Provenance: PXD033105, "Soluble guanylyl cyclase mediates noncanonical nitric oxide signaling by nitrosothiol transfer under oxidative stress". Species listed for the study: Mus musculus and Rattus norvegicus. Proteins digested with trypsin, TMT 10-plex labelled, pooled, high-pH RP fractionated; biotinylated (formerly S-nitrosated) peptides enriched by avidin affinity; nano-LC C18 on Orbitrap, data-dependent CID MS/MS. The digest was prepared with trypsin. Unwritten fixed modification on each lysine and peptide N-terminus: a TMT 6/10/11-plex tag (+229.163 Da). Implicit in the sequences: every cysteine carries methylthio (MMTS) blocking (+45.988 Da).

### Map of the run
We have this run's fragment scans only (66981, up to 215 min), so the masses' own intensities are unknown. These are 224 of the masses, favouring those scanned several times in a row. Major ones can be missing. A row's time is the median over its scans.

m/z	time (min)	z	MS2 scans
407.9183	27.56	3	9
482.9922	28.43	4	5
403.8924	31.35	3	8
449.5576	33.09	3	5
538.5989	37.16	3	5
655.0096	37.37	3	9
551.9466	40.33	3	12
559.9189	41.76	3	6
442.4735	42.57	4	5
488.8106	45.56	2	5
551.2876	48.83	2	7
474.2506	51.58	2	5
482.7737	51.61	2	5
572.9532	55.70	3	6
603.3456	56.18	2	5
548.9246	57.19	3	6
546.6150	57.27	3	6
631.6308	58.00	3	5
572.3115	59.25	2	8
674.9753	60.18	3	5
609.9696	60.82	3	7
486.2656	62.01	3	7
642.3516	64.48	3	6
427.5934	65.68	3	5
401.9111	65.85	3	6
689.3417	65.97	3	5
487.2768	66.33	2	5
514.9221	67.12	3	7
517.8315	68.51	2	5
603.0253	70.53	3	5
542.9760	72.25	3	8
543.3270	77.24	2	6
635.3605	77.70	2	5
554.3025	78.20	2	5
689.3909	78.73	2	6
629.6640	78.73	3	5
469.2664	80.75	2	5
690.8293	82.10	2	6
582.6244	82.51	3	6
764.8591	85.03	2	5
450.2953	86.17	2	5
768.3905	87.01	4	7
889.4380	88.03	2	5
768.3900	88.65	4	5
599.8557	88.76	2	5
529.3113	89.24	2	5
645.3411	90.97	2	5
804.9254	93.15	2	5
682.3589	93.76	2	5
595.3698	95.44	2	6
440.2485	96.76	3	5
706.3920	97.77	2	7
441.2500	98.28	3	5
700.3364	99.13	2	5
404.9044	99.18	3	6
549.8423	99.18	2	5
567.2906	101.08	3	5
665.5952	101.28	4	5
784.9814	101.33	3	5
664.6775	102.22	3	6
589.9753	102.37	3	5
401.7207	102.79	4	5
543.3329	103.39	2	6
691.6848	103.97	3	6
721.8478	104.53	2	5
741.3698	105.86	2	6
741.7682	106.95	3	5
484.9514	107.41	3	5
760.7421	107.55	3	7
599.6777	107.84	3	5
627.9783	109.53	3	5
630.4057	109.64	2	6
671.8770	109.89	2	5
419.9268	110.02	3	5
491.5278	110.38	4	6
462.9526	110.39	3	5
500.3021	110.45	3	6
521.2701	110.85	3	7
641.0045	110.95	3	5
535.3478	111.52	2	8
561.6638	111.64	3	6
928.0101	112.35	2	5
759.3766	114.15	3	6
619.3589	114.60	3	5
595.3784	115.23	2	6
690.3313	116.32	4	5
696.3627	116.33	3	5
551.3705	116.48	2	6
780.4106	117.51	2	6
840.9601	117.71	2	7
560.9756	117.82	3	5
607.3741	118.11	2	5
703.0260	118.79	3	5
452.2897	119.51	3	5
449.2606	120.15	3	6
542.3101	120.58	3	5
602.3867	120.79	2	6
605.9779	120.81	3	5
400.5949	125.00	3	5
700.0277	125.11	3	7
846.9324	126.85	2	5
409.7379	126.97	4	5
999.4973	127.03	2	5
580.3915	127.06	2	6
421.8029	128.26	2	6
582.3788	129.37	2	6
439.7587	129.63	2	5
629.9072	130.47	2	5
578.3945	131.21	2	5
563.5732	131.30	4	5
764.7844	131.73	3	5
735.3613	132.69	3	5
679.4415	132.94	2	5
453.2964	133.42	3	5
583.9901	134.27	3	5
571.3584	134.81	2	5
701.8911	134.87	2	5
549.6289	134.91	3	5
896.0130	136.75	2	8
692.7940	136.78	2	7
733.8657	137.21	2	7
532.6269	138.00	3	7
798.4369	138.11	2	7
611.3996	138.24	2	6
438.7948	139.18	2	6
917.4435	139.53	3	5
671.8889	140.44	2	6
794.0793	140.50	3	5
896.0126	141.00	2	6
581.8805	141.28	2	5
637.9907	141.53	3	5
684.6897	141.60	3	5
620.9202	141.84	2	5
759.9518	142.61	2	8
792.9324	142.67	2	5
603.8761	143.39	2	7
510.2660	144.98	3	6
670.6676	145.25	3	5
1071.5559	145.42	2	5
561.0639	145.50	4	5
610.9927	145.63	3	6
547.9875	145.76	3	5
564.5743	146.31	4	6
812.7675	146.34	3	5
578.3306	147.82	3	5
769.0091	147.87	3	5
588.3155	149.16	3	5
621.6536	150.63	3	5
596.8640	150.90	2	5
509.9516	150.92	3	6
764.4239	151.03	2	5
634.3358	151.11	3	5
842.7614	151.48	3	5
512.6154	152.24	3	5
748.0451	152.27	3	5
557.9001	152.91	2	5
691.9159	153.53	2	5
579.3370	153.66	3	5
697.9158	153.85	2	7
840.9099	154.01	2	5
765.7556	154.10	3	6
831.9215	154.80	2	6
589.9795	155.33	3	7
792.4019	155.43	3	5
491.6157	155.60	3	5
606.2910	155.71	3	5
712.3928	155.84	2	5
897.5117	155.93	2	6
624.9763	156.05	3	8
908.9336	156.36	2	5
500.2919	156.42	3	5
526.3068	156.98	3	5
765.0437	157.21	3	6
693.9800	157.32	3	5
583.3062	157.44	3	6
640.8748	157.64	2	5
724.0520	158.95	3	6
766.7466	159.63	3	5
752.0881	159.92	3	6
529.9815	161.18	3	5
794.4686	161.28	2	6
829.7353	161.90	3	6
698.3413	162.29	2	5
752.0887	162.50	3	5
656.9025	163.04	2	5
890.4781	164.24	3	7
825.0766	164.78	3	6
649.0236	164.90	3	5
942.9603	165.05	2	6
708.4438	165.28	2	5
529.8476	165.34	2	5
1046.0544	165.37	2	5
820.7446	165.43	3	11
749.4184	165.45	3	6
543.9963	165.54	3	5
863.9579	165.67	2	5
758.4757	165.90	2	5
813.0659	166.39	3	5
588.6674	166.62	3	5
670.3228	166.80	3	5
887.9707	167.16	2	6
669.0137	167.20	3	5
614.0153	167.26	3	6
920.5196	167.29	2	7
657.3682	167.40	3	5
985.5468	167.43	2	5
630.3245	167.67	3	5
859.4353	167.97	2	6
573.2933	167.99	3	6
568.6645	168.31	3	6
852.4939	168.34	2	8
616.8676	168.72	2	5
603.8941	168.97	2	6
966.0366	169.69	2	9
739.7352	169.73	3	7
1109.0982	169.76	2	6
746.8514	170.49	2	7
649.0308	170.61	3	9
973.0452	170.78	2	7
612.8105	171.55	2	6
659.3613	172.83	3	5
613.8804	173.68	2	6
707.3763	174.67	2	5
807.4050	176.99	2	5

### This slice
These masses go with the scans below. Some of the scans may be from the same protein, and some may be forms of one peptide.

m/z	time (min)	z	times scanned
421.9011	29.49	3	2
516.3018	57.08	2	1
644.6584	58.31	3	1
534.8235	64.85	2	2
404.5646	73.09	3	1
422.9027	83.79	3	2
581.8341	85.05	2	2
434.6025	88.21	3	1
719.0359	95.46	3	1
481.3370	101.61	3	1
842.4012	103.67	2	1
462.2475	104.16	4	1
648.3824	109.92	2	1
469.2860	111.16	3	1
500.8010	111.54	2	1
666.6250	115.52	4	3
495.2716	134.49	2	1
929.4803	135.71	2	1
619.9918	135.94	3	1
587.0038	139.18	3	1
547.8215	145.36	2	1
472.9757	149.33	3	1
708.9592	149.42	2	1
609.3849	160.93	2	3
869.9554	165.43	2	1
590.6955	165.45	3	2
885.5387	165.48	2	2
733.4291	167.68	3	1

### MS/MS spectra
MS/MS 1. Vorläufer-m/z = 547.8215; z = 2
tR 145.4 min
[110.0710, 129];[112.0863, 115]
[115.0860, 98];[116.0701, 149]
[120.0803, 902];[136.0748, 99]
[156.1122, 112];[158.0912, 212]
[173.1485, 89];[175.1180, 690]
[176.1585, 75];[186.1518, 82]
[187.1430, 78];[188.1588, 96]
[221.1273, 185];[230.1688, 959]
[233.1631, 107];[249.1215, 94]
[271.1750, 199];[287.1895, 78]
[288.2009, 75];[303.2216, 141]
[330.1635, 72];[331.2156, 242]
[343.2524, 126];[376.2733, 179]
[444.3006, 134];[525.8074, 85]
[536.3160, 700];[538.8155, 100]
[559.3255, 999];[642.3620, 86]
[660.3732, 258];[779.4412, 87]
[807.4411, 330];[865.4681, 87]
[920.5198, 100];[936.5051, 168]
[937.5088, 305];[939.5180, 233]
Top hit: TLDTFLR [almost certain, 99%]
Protein: Transmembrane protein 209 (Tmem209, Q68FR5, Rattus norvegicus)
Peak labels: 112.09 is Imm-R-NH3; 120.08 is Imm-F; 158.09 is y1-NH3+; 175.12 is y1+; 221.13 is internal TF-CO; 230.17 is cleaved tag; 249.12 is internal TF; 271.18 is y2-NH3+; 288.20 is y2+; 303.22 is a1+; 330.16 is internal LDT; 331.22 is b1+; 444.30 is b2+; 536.32 is y4+; 538.82 is prec-H2O++; 559.33 is b3+; 642.36 is b4-H2O+; 660.37 is b4+; 779.44 is a5+; 807.44 is b5+; 920.52 is b6+

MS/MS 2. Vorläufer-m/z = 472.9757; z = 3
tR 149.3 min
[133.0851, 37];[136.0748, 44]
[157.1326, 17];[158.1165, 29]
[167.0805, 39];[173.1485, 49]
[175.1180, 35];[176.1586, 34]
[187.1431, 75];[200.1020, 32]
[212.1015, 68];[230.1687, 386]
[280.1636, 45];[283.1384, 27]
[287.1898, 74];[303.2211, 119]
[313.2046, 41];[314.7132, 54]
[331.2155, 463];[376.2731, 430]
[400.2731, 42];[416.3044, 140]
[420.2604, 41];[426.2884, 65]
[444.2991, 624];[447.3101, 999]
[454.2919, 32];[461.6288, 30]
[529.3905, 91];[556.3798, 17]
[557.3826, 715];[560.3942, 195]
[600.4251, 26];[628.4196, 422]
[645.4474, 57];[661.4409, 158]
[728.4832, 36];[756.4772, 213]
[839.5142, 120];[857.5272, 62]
Top hit: TLLAQTLAK [almost certain, 99%]
Protein: ATP-dependent clpX-like chaperone, mitochondrial (Clpx, Q5U2U0, Rattus norvegicus)
Peak labels: 200.10 is internal AQ; 230.17 is cleaved tag; 303.22 is a1+; 331.22 is b1+; 376.27 is y1+; 416.30 is a2+; 426.29 is b2-H2O+; 444.30 is b2+; 447.31 is y2+; 529.39 is a3+; 557.38 is b3+; 560.39 is y3+; 600.43 is a4+; 628.42 is b4+; 661.44 is y4+; 728.48 is a5+; 756.48 is b5+; 839.51 is b6-H2O+; 857.53 is b6+

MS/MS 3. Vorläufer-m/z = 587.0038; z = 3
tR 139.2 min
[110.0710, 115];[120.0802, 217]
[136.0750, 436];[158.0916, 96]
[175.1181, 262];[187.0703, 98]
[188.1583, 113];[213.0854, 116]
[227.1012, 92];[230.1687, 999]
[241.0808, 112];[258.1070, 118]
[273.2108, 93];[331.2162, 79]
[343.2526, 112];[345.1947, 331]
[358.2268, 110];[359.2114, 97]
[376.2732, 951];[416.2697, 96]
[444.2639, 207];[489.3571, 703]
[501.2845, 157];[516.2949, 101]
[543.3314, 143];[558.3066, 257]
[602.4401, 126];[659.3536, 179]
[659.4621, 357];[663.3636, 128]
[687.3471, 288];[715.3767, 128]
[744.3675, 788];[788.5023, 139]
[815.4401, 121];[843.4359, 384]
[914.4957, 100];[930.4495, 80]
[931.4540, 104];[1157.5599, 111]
Top hit: DVGGEGVQQ[Deamidated]GLLK [highly likely, 95%]
Protein: ATP-dependent clpX-like chaperone, mitochondrial (Clpx, Q5U2U0, Rattus norvegicus)
Peak labels: 187.07 is internal GE; 230.17 is cleaved tag; 258.11 is internal QQ[Deamidated]; 345.19 is b1+; 376.27 is y1+; 416.27 is a2+; 444.26 is b2+; 489.36 is y2+; 501.28 is b3+; 558.31 is b4+; 602.44 is y3+; 659.35 is a5+; 659.46 is y4+; 687.35 is b5+; 744.37 is b6+; 788.50 is y5+; 815.44 is a7+; 843.44 is b7+; 1157.56 is b10+

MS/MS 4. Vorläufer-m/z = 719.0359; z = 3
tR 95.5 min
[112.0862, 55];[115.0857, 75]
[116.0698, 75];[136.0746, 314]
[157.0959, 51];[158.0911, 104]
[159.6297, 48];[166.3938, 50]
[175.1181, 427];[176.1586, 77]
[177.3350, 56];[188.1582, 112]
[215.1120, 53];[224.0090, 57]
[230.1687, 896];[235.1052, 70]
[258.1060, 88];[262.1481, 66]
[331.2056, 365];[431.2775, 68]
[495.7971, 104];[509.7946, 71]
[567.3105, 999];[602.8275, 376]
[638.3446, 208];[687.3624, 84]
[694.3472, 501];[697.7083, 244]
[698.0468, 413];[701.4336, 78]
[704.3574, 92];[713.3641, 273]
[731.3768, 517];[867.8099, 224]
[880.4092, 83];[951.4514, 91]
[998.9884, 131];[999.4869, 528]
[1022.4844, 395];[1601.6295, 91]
Top hit: NKTSEDAAADYAEGVR [highly likely, 90%]
Protein: Dihydroorotate dehydrogenase (quinone), mitochondrial (Dhodh, Q63707, Rattus norvegicus)
Peak labels: 112.09 is Imm-R-NH3; 136.07 is Imm-Y; 157.10 is internal GV; 158.09 is y1-NH3+; 175.12 is y1+; 230.17 is cleaved tag; 235.11 is internal YA; 258.11 is internal DAA; 331.21 is y3+; 509.79 is b5++; 567.31 is b6++; 602.83 is b7++; 638.34 is b8++; 694.35 is y6+; 713.36 is prec-NH3+++; 731.38 is b10++; 880.41 is y8+; 951.45 is y9+; 1022.48 is y10+

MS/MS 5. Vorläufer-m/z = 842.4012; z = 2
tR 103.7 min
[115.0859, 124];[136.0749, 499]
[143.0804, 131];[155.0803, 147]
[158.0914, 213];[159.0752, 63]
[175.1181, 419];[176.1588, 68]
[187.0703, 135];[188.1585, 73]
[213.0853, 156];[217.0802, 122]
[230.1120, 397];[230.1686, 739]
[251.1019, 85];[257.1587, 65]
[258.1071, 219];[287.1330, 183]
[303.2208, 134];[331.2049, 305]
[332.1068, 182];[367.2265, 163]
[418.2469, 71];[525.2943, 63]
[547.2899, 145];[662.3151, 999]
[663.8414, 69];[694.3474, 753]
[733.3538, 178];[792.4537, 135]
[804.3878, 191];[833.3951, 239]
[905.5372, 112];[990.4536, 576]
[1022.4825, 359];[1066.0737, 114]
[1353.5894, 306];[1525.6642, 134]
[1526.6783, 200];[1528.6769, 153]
Against scan 4, the neutral mass is about 471.30 Da lighter. Shared peaks include scan 4's y1+, y3+, y6+ and y10+.
Top hit: TSEDAAADYAEGVR [almost certain, 99%]
Protein: Dihydroorotate dehydrogenase (quinone), mitochondrial (Dhodh, Q63707, Rattus norvegicus)
Peak labels: 115.09 is internal AA-CO; 136.07 is Imm-Y; 143.08 is internal AA; 158.09 is y1-NH3+; 159.08 is internal DA-CO; 175.12 is y1+; 187.07 is internal DA; 217.08 is internal SE; 230.17 is cleaved tag; 257.16 is y2-NH3+; 258.11 is internal DAA; 303.22 is a1+; 331.20 is y3+; 332.11 is internal SED; 418.25 is b2+; 547.29 is b3+; 662.32 is b4+; 694.35 is y6+; 733.35 is b5+; 804.39 is b6+; 833.40 is prec-H2O++; 990.45 is b8+; 1022.48 is y10+; 1353.59 is b11+

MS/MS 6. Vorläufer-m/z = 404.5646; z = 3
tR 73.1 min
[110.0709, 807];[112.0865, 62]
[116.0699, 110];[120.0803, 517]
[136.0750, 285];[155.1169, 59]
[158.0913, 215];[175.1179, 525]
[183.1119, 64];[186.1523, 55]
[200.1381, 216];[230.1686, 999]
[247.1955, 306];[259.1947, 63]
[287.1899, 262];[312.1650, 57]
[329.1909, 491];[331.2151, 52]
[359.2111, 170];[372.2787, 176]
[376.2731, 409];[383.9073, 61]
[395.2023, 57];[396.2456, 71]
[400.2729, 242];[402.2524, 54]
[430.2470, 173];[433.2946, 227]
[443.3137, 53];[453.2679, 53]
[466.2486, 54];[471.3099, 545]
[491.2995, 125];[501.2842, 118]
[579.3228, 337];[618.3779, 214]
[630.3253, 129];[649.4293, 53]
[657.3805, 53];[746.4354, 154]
Top hit: GLAFQHPGR [almost certain, 99%]
Protein: Cyclin-dependent kinase 18 (Cdk18, O35832, Rattus norvegicus)
Peak labels: 110.07 is Imm-H; 112.09 is Imm-R-NH3; 120.08 is Imm-F; 158.09 is y1-NH3+; 175.12 is y1+; 230.17 is cleaved tag; 259.19 is a1+; 287.19 is b1+; 312.17 is y3-NH3+; 329.19 is y3+; 372.28 is a2+; 400.27 is b2+; 443.31 is a3+; 466.25 is y4+; 471.31 is b3+; 618.38 is b4+; 746.44 is b5+

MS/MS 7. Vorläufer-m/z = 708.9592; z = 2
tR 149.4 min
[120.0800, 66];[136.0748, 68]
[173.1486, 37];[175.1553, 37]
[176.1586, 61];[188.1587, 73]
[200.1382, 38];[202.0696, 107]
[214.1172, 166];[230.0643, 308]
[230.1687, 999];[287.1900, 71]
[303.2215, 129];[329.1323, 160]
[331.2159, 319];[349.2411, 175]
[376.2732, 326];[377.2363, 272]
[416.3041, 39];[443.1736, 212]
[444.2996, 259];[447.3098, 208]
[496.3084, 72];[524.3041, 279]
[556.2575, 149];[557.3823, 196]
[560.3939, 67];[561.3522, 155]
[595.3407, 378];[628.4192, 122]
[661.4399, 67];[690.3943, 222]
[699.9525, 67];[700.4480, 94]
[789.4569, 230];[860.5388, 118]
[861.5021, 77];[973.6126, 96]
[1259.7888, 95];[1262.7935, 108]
The same neutral mass as scan 2, in a different charge state and at about the same time. The peaks in common include that scan's b1+, b2+, b3+, b4+, y1+, y2+, y3+ and y4+.
Top hit: TLLAQTLAK [almost certain, 99%]
Protein: ATP-dependent clpX-like chaperone, mitochondrial (Clpx, Q5U2U0, Rattus norvegicus)
Peak labels: 230.17 is cleaved tag; 303.22 is a1+; 331.22 is b1+; 376.27 is y1+; 416.30 is a2+; 444.30 is b2+; 447.31 is y2+; 557.38 is b3+; 560.39 is y3+; 628.42 is b4+; 661.44 is y4+; 699.95 is prec-H2O++; 700.45 is prec-NH3++; 860.54 is y6+; 973.61 is y7+

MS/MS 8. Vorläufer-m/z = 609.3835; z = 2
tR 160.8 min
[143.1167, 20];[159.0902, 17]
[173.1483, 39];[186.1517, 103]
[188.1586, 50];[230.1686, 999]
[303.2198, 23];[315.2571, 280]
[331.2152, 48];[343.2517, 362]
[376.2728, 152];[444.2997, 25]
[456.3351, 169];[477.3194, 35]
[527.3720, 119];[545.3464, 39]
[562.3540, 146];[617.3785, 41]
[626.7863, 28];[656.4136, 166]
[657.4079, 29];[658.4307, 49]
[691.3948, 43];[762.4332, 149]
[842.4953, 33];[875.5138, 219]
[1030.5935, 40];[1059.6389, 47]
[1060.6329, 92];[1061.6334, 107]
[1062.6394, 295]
Top hit: unidentified

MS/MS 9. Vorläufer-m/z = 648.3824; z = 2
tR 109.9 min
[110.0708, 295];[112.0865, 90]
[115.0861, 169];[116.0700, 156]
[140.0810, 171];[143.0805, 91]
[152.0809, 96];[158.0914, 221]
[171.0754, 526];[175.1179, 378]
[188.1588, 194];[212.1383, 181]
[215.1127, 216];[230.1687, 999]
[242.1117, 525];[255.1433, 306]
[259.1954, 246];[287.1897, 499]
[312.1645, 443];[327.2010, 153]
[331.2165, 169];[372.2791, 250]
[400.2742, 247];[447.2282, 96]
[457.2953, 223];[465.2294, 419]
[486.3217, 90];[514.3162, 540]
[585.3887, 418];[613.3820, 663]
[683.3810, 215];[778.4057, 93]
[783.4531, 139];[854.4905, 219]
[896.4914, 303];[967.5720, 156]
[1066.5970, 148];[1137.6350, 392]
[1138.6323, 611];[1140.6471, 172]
Top hit: GIGGVP[Oxidation]GALGPR [more likely than not, 75%]
Protein: Collagen type VIII alpha 1 chain (Col8a1, A0A8I6AA24, Rattus norvegicus), if the peptide is right
Peak labels: 112.09 is Imm-R-NH3; 143.08 is internal P[Oxidation]G-CO; 158.09 is y1-NH3+; 171.08 is internal P[Oxidation]G; 175.12 is y1+; 230.17 is cleaved tag; 242.11 is internal P[Oxidation]GA; 255.14 is y2-NH3+; 259.20 is a1+; 287.19 is b1+; 312.16 is y3-NH3+; 327.20 is internal IGGV; 372.28 is a2+; 400.27 is b2+; 457.30 is b3+; 486.32 is a4+; 514.32 is b4+; 585.39 is a5+; 613.38 is b5+; 683.38 is y7+; 783.45 is b7+; 854.49 is b8+; 896.49 is y10+; 967.57 is b9+

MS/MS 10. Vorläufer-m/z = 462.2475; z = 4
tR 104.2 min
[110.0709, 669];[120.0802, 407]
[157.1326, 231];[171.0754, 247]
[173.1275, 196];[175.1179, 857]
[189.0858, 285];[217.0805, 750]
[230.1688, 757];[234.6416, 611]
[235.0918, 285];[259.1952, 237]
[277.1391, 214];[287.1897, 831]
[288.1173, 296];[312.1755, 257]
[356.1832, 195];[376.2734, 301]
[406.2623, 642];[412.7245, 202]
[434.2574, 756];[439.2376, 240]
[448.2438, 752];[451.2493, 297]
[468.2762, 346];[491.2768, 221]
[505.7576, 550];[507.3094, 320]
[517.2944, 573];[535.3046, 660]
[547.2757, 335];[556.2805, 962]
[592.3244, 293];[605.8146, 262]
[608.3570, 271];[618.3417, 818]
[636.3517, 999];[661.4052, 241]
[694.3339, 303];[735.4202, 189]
Top hit: GFTTVTDAIGADHRR [almost certain, 99%]
Protein: Dihydroorotate dehydrogenase (quinone), mitochondrial (Dhodh, Q63707, Rattus norvegicus)
Peak labels: 110.07 is Imm-H; 120.08 is Imm-F; 175.12 is y1+; 189.09 is internal TD-CO; 217.08 is internal TD; 230.17 is cleaved tag; 234.64 is y3++; 259.20 is a1+; 287.19 is b1+; 288.12 is internal TDA; 356.18 is y6++; 406.26 is a2+; 412.72 is y7++; 434.26 is b2+; 439.24 is y8-H2O++; 448.24 is y8++; 451.25 is y3-NH3+; 468.28 is y3+; 505.76 is y9++; 507.31 is a3+; 517.29 is b3-H2O+; 535.30 is b3+; 547.28 is y10-H2O++; 556.28 is y10++; 605.81 is y11++; 608.36 is a4+; 618.34 is b4-H2O+; 636.35 is b4+; 694.33 is y6-NH3+; 735.42 is b5+

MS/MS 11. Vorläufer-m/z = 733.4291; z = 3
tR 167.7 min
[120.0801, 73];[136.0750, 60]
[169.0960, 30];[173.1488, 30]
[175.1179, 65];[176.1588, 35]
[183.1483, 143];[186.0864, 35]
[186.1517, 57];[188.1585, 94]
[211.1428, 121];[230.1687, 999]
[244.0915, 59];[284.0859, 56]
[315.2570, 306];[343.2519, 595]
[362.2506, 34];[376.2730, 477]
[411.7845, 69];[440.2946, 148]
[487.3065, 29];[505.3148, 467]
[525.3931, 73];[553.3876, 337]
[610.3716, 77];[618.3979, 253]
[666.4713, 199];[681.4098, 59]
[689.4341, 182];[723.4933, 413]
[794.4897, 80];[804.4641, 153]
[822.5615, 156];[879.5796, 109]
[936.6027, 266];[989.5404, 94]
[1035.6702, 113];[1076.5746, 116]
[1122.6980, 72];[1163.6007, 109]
Top hit: IPIIGVGGVSSGQDALEK [almost certain, 99%]
Protein: Dihydroorotate dehydrogenase (quinone), mitochondrial (Dhodh, Q63707, Rattus norvegicus)
Peak labels: 183.15 is internal PI-CO; 186.09 is internal GQ; 211.14 is internal PI; 230.17 is cleaved tag; 244.09 is internal QD; 315.26 is a1+; 343.25 is b1+; 376.27 is y1+; 487.31 is y2-H2O+; 505.31 is y2+; 525.39 is a3+; 553.39 is b3+; 618.40 is y3+; 666.47 is b4+; 689.43 is y4+; 723.49 is b5+; 804.46 is y5+; 822.56 is b6+; 879.58 is b7+; 936.60 is b8+; 989.54 is y7+; 1035.67 is b9+; 1076.57 is y8+; 1122.70 is b10+; 1163.60 is y9+

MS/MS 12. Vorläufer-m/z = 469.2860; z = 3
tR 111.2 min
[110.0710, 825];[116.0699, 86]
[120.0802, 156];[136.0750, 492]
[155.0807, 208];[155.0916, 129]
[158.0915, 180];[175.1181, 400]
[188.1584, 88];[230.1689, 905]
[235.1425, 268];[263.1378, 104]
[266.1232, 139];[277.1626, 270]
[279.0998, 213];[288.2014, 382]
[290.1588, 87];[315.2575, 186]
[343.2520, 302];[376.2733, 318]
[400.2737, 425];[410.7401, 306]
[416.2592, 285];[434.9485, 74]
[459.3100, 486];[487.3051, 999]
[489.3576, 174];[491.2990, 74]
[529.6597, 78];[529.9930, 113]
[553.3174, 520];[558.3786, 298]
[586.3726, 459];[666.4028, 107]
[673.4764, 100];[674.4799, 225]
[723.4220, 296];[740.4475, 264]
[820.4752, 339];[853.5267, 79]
Top hit: IGSVPGIHQLR [almost certain, 99%]
Protein: ATP-dependent clpX-like chaperone, mitochondrial (Clpx, Q5U2U0, Rattus norvegicus)
Peak labels: 110.07 is Imm-H; 155.08 is internal PG; 158.09 is y1-NH3+; 175.12 is y1+; 230.17 is cleaved tag; 266.12 is internal HQ; 277.16 is y4++; 288.20 is y2+; 315.26 is a1+; 343.25 is b1+; 400.27 is b2+; 410.74 is y7++; 416.26 is y3+; 459.31 is a3+; 487.31 is b3+; 553.32 is y4+; 558.38 is a4+; 586.37 is b4+; 666.40 is y5+; 723.42 is y6+; 740.45 is b6+; 820.48 is y7+; 853.53 is b7+

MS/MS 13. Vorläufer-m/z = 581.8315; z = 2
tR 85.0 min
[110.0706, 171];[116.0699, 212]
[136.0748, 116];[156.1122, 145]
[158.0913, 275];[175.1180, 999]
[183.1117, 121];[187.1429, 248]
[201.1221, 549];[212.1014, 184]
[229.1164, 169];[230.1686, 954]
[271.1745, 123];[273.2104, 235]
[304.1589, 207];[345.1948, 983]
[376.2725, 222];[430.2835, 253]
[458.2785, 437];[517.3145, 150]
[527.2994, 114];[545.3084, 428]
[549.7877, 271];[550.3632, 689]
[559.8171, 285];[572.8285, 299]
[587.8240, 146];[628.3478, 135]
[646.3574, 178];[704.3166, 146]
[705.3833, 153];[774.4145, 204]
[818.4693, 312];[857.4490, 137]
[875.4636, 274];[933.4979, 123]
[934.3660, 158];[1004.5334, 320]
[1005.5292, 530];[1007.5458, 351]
Top hit: DLSTQTIR [almost certain, 98%]
Protein: Dihydroorotate dehydrogenase (quinone), mitochondrial (Dhodh, Q63707, Rattus norvegicus)
Peak labels: 158.09 is y1-NH3+; 175.12 is y1+; 183.11 is internal LS-H2O; 201.12 is internal LS; 230.17 is cleaved tag; 271.17 is y2-NH3+; 345.19 is b1+; 430.28 is a2+; 458.28 is b2+; 527.30 is b3-H2O+; 545.31 is b3+; 572.83 is prec-H2O++; 628.35 is b4-H2O+; 646.36 is b4+; 705.38 is y6+; 774.41 is b5+; 818.47 is y7+; 857.45 is b6-H2O+; 875.46 is b6+

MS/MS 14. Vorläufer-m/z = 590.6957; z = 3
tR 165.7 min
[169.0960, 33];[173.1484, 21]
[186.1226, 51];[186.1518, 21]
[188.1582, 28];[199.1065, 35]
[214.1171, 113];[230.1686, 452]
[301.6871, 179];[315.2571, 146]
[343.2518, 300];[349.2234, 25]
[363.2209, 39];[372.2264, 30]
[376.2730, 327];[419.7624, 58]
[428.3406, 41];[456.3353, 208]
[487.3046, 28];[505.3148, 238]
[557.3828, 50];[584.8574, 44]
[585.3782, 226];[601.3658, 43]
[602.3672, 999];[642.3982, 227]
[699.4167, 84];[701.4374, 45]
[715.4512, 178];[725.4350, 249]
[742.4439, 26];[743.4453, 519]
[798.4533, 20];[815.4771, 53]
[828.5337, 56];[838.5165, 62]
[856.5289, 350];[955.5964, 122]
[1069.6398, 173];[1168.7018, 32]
Top hit: LLEGTIVNVPEK [almost certain, 99%]
Protein: ATP-dependent clpX-like chaperone, mitochondrial (Clpx, Q5U2U0, Rattus norvegicus)
Peak labels: 186.12 is internal VN-CO; 214.12 is internal VN; 230.17 is cleaved tag; 301.69 is y3++; 315.26 is a1+; 343.25 is b1+; 376.27 is y1+; 428.34 is a2+; 456.34 is b2+; 487.30 is y2-H2O+; 505.31 is y2+; 557.38 is a3+; 585.38 is b3+; 602.37 is y3+; 642.40 is b4+; 701.44 is y4+; 715.45 is a5+; 725.44 is b5-H2O+; 743.45 is b5+; 798.45 is y5-NH3+; 815.48 is y5+; 828.53 is a6+; 838.52 is b6-H2O+; 856.53 is b6+; 955.60 is b7+; 1069.64 is b8+; 1168.70 is b9+

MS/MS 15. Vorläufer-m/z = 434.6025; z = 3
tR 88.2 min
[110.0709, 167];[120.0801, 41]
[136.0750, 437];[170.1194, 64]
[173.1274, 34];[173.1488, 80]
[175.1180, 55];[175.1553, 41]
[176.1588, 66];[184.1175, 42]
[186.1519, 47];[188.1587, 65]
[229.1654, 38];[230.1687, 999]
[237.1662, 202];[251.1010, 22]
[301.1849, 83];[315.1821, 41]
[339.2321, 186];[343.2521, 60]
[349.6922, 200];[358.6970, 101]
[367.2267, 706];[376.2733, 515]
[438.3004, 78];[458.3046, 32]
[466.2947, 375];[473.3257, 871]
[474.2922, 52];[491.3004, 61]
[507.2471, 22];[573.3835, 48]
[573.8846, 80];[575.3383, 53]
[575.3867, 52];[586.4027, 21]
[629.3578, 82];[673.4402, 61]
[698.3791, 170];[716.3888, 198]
Top hit: HVYSLPK [almost certain, 99%]
Protein: Transmembrane protein 209 (Tmem209, Q68FR5, Rattus norvegicus)
Peak labels: 110.07 is Imm-H; 136.08 is Imm-Y; 184.12 is b1++; 230.17 is cleaved tag; 237.17 is y2++; 251.10 is internal YS; 315.18 is b3++; 339.23 is a1+; 349.69 is b4-H2O++; 358.70 is b4++; 367.23 is b1+; 376.27 is y1+; 438.30 is a2+; 466.29 is b2+; 473.33 is y2+; 586.40 is y3+; 629.36 is b3+; 673.44 is y4+; 698.38 is b4-H2O+; 716.39 is b4+

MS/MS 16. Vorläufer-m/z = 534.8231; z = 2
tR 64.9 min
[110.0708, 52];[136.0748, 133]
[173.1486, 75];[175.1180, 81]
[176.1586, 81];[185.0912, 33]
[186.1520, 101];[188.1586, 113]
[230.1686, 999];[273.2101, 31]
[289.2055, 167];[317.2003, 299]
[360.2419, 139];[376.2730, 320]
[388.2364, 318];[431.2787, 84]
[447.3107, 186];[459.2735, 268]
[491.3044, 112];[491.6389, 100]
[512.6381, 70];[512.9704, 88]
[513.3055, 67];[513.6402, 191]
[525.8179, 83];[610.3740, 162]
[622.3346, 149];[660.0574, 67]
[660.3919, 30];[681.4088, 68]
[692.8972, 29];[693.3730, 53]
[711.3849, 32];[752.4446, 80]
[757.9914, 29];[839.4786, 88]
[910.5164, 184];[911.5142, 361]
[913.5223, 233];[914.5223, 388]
Top hit: SAAPAVPAR [about even, 50%]
Protein: DNA mismatch repair protein (Msh6, D4A0U9, Rattus norvegicus), if the peptide is right
Peak labels: 175.12 is y1+; 230.17 is cleaved tag; 289.21 is a1+; 317.20 is b1+; 360.24 is a2+; 388.24 is b2+; 431.28 is a3+; 459.27 is b3+; 513.31 is y5+; 525.82 is prec-H2O++; 610.37 is y6+; 681.41 is y7+; 752.44 is y8+

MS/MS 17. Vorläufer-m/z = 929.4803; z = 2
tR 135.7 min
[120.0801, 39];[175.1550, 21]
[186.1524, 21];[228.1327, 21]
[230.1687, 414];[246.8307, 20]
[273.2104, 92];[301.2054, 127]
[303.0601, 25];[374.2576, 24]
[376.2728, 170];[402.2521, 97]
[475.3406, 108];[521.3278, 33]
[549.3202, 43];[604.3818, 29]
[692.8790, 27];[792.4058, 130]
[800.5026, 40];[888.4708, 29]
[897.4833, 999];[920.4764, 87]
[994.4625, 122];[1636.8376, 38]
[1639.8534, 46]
Top hit: ATFQDSDM[Oxidation]LEVK [almost certain, 99%]
Protein: Dihydroorotate dehydrogenase (quinone), mitochondrial (Dhodh, Q63707, Rattus norvegicus)
Peak labels: 120.08 is Imm-F; 230.17 is cleaved tag; 273.21 is a1+; 301.21 is b1+; 374.26 is a2+; 376.27 is y1+; 402.25 is b2+; 475.34 is y2+; 521.33 is a3+; 549.32 is b3+; 604.38 is y3+; 792.41 is b5+; 800.50 is y5-CH4SO+; 897.48 is prec-CH4SO++; 920.48 is prec-H2O++; 994.46 is b7+

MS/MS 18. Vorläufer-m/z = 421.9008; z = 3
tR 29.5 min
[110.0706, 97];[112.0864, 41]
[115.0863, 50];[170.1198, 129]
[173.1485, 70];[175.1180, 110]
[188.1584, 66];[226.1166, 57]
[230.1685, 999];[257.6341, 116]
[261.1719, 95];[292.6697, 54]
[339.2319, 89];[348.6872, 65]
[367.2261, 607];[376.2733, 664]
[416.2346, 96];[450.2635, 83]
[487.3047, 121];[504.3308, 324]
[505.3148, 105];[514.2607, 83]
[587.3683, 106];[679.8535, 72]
Top hit: none found

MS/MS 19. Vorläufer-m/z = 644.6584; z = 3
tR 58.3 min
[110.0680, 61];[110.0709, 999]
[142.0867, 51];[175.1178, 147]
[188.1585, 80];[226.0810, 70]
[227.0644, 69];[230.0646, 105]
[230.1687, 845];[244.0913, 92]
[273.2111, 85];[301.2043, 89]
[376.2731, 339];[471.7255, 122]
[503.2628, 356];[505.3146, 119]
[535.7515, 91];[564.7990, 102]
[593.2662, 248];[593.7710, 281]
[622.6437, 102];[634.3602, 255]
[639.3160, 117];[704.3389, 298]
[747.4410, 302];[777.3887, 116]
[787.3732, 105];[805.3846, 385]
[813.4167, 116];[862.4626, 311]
Top hit: SGESNTHQDIEEK [almost certain, 99%]
Protein: ATP-dependent clpX-like chaperone, mitochondrial (Clpx, Q5U2U0, Rattus norvegicus)
Peak labels: 110.07 is Imm-H; 230.17 is cleaved tag; 244.09 is internal QD; 376.27 is y1+; 471.73 is b7++; 503.26 is b3+; 505.31 is y2+; 535.75 is b8++; 593.27 is b9++; 593.77 is b9++ isotope; 634.36 is y3+; 704.34 is b5+; 747.44 is y4+; 777.39 is a6+; 787.37 is b6-H2O+; 805.38 is b6+; 862.46 is y5+

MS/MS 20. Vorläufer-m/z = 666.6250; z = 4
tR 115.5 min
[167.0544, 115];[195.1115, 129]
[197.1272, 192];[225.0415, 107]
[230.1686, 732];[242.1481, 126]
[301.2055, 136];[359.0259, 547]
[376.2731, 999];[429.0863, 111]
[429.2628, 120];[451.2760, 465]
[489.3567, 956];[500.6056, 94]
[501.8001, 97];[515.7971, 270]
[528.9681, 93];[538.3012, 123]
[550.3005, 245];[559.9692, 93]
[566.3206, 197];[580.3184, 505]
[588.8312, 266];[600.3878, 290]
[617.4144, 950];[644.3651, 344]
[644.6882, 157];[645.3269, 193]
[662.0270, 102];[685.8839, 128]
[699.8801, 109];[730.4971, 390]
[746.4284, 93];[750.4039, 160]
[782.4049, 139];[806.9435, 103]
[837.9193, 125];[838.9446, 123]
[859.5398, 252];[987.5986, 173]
Top hit: unidentified

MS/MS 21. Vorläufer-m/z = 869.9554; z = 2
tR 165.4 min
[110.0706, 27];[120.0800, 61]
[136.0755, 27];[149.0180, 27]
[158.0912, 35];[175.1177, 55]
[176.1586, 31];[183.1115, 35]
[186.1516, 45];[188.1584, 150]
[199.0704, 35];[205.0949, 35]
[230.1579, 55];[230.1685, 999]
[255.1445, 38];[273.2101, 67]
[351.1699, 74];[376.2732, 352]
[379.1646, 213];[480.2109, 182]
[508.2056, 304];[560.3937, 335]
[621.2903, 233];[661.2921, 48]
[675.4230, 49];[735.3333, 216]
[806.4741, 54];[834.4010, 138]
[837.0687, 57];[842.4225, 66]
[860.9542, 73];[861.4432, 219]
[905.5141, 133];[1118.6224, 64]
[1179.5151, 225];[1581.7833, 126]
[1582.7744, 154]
Top hit: CELNVTEDALK [almost certain, 99%]
Protein: ATP-dependent clpX-like chaperone, mitochondrial (Clpx, Q5U2U0, Rattus norvegicus)
Peak labels: 230.17 is cleaved tag; 351.17 is a1+; 376.27 is y1+; 379.16 is b1+; 480.21 is a2+; 508.21 is b2+; 560.39 is y3+; 621.29 is b3+; 675.42 is y4+; 735.33 is b4+; 834.40 is b5+; 860.95 is prec-H2O++; 861.44 is prec-NH3++; 905.51 is y6+; 1118.62 is y8+; 1179.52 is b8+

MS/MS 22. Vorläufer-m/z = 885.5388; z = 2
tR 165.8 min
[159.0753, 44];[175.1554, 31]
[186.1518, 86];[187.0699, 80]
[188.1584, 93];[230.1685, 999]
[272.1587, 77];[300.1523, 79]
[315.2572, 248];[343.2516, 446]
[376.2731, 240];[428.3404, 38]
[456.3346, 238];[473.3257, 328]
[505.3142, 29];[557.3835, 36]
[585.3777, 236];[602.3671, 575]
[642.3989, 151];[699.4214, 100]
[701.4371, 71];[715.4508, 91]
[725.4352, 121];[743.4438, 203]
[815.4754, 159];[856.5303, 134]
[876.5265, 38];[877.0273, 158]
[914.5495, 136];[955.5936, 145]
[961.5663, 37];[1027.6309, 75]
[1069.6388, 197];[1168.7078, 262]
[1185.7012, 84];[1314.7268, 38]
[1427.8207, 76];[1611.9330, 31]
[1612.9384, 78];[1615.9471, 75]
The same neutral mass as scan 14, in a different charge state and at about the same time. Recurring here: that scan's b7+, b8+, b9+, y1+, y2+, y3+, y4+ and y5+.
Top hit: LLEGTIVNVPEK [almost certain, 99%]
Protein: ATP-dependent clpX-like chaperone, mitochondrial (Clpx, Q5U2U0, Rattus norvegicus)
Peak labels: 159.08 is internal GT; 187.07 is internal EG; 230.17 is cleaved tag; 272.16 is internal GTI; 300.15 is internal LEG; 315.26 is a1+; 343.25 is b1+; 376.27 is y1+; 428.34 is a2+; 456.33 is b2+; 505.31 is y2+; 557.38 is a3+; 585.38 is b3+; 602.37 is y3+; 642.40 is b4+; 701.44 is y4+; 715.45 is a5+; 725.44 is b5-H2O+; 743.44 is b5+; 815.48 is y5+; 856.53 is b6+; 876.53 is prec-H2O++; 877.03 is prec-NH3++; 914.55 is y6+; 955.59 is b7+; 1027.63 is y7+; 1069.64 is b8+; 1168.71 is b9+; 1185.70 is y9+; 1314.73 is y10+; 1427.82 is y11+

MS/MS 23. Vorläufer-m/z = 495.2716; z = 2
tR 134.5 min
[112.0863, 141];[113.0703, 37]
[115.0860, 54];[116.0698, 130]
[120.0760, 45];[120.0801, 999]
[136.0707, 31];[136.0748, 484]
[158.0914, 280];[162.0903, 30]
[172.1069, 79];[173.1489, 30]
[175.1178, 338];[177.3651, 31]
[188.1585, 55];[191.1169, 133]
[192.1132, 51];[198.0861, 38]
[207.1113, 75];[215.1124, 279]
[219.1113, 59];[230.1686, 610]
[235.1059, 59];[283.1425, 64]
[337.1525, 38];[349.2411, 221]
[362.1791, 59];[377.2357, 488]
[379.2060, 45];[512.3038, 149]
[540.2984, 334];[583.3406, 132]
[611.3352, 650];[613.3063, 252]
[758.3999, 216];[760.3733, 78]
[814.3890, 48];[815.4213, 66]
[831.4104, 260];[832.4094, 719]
Top hit: not identified

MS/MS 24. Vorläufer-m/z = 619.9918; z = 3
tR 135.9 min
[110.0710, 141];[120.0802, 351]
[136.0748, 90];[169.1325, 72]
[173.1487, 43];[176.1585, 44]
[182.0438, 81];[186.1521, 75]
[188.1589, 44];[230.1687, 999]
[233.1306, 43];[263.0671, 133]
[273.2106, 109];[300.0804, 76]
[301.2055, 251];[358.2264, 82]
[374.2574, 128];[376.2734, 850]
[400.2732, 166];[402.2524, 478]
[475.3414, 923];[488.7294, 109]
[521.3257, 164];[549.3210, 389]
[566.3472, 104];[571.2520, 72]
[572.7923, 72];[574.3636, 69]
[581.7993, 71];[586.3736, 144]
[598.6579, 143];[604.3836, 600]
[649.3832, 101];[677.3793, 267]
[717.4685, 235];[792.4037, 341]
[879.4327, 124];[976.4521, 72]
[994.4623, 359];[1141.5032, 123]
The same neutral mass as scan 17, at another charge and at about the same time. The peaks in common include that scan's b1+, b2+, b3+, b5+, b7+, y1+, y2+ and y3+.
Top hit: ATFQDSDM[Oxidation]LEVK [almost certain, 99%]
Protein: Dihydroorotate dehydrogenase (quinone), mitochondrial (Dhodh, Q63707, Rattus norvegicus)
Peak labels: 120.08 is Imm-F; 230.17 is cleaved tag; 263.07 is internal DM[Oxidation]; 273.21 is a1+; 301.21 is b1+; 374.26 is a2+; 376.27 is y1+; 402.25 is b2+; 475.34 is y2+; 521.33 is a3+; 549.32 is b3+; 586.37 is y3-H2O+; 598.66 is prec-CH4SO+++; 604.38 is y3+; 649.38 is a4+; 677.38 is b4+; 717.47 is y4+; 792.40 is b5+; 879.43 is b6+; 976.45 is b7-H2O+; 994.46 is b7+; 1141.50 is b8+

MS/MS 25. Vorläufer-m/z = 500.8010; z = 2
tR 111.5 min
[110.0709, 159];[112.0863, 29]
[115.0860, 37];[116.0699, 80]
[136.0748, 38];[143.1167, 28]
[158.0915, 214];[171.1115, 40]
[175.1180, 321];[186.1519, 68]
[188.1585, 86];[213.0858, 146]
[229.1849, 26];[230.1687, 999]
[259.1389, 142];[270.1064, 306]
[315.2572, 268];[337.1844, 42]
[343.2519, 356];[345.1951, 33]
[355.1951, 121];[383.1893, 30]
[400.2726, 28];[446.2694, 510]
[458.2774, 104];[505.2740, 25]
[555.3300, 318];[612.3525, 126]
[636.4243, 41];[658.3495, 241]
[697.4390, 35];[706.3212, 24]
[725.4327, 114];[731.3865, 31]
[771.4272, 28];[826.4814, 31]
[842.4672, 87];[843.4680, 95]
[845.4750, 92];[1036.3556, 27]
Top hit: LPDGLTR [less likely, 25%]; LPDGITR [less likely, 25%]
Protein: DNA replication licensing factor MCM5 (Mcm5, P49718, Mus musculus), if the peptide is right
Peak labels (first sequence): 112.09 is Imm-R-NH3; 143.12 is internal GL-CO; 158.09 is y1-NH3+; 171.11 is internal GL; 175.12 is y1+; 213.09 is internal PD; 230.17 is cleaved tag; 259.14 is y2-NH3+; 270.11 is internal PDG; 315.26 is a1+; 343.25 is b1+; 383.19 is internal PDGL; 446.27 is y4+; 555.33 is b3+; 612.35 is b4+; 658.35 is y6+; 697.44 is a5+; 725.43 is b5+; 826.48 is b6+

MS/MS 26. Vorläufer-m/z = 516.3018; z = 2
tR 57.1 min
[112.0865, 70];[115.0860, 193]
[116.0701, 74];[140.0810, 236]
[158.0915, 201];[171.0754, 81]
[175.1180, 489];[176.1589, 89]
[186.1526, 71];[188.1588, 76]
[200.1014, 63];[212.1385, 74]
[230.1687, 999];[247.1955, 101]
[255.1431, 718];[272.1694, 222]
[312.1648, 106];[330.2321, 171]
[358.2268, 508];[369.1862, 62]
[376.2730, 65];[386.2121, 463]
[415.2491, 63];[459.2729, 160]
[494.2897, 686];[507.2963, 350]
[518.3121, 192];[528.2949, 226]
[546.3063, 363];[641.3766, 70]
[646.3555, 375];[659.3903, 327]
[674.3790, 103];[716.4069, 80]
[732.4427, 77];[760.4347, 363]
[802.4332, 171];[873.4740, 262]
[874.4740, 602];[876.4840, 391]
Top hit: QTSLTPR [almost certain, 99%]
Protein: ATP-dependent clpX-like chaperone, mitochondrial (Clpx, Q5U2U0, Rattus norvegicus)
Peak labels: 112.09 is Imm-R-NH3; 158.09 is y1-NH3+; 175.12 is y1+; 230.17 is cleaved tag; 255.14 is y2-NH3+; 272.17 is y2+; 330.23 is a1+; 358.23 is b1+; 459.27 is b2+; 507.30 is prec-H2O++; 518.31 is a3+; 528.29 is b3-H2O+; 546.31 is b3+; 641.38 is b4-H2O+; 659.39 is b4+; 674.38 is y6+; 732.44 is a5+; 760.43 is b5+

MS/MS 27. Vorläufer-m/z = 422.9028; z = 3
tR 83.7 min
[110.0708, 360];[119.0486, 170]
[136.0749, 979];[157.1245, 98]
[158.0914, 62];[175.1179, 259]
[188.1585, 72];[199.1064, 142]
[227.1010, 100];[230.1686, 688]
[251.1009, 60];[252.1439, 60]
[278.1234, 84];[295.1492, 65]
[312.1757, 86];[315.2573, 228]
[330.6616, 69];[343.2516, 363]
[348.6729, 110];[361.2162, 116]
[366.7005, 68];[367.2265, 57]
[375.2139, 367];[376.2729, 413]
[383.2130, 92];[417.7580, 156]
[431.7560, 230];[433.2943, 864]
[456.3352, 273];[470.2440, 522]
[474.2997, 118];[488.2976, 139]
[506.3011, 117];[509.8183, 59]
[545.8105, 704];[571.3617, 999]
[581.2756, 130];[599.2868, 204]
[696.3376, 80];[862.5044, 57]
Top hit: LLDPESAHR [almost certain, 99%]
Protein: Dihydroorotate dehydrogenase (quinone), mitochondrial (Dhodh, Q63707, Rattus norvegicus)
Peak labels: 110.07 is Imm-H; 158.09 is y1-NH3+; 175.12 is y1+; 230.17 is cleaved tag; 295.15 is y2-NH3+; 312.18 is y2+; 315.26 is a1+; 343.25 is b1+; 348.67 is y6++; 383.21 is y3+; 456.34 is b2+; 470.24 is y4+; 571.36 is b3+; 581.28 is y5-H2O+; 599.29 is y5+; 696.34 is y6+

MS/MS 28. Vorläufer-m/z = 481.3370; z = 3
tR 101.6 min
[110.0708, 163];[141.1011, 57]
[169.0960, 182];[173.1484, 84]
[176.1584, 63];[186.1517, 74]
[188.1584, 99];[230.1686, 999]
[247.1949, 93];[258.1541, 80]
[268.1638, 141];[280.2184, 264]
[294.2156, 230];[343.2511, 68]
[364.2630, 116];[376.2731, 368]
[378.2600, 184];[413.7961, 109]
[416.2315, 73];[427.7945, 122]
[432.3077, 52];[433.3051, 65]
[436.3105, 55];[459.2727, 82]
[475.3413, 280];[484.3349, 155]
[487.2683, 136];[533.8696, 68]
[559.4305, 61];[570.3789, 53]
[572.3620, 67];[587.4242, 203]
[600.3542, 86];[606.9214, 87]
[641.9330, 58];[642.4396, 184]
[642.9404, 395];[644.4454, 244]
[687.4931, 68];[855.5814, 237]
Top hit: KPAVLVK [more likely than not, 75%]
Protein: Dihydroorotate dehydrogenase (quinone), mitochondrial (Dhodh, Q63707, Rattus norvegicus), if the peptide is right
Peak labels: 230.17 is cleaved tag; 268.16 is internal PAV; 294.22 is b1++; 376.27 is y1+; 378.26 is b3++; 427.79 is b4++; 475.34 is y2+; 484.33 is b5++; 533.87 is b6++; 559.43 is a1+; 587.42 is b1+; 687.49 is y4+; 855.58 is y6+

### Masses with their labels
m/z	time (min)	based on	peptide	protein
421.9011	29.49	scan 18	unlabelled	-
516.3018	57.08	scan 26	QTSLTPR	Clpx
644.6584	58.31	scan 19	SGESNTHQDIEEK	Clpx
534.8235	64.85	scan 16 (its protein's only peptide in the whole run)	SAAPAVPAR (uncertain)	Msh6, if the peptide is right (rests on one peptide)
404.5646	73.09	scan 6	GLAFQHPGR	Cdk18
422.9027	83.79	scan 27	LLDPESAHR	Dhodh
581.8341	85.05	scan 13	DLSTQTIR	Dhodh
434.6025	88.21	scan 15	HVYSLPK	Tmem209
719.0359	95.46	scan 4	NKTSEDAAADYAEGVR	Dhodh
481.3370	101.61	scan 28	KPAVLVK (uncertain)	Dhodh, if the peptide is right
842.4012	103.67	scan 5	TSEDAAADYAEGVR	Dhodh
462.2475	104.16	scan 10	GFTTVTDAIGADHRR	Dhodh
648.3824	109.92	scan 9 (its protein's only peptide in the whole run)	GIGGVP[Oxidation]GALGPR (uncertain)	Col8a1, if the peptide is right (rests on one peptide)
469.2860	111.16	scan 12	IGSVPGIHQLR	Clpx
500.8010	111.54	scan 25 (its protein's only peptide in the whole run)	LPDGLTR (only a guess)	Mcm5, if the peptide is right (rests on one peptide)
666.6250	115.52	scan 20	unlabelled	-
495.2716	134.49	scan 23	unlabelled	-
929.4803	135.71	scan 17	ATFQDSDM[Oxidation]LEVK	Dhodh
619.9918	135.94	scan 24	ATFQDSDM[Oxidation]LEVK	Dhodh
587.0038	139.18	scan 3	DVGGEGVQQ[Deamidated]GLLK	Clpx
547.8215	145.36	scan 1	TLDTFLR	Tmem209
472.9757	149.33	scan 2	TLLAQTLAK	Clpx
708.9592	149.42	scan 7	TLLAQTLAK	Clpx
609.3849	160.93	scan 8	unlabelled	-
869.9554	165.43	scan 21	CELNVTEDALK	Clpx
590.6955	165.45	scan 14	LLEGTIVNVPEK	Clpx
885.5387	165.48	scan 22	LLEGTIVNVPEK	Clpx
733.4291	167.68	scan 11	IPIIGVGGVSSGQDALEK	Dhodh

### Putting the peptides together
- Scans 1 and 15: 2 peptides of Transmembrane protein 209 (Tmem209, Q68FR5, Rattus norvegicus). These scans cover residues 241-247 and 513-519 of its 561 residues.
- Scans 2, 3, 7, 12, 14, 19, 21, 22 and 26: 7 peptides of ATP-dependent clpX-like chaperone, mitochondrial (Clpx, Q5U2U0, Rattus norvegicus). These scans cover residues 218-224, 300-308, 363-398, 463-475 and 538-548 of its 633 residues.
- Scans 4, 5, 10, 11, 13, 17, 24 and 27: 7 peptides of Dihydroorotate dehydrogenase (quinone), mitochondrial (Dhodh, Q63707, Rattus norvegicus). These scans cover residues 48-56, 70-81, 184-199, 310-317, 327-344 and 381-395 of its 395 residues. Scan 28 may belong here too.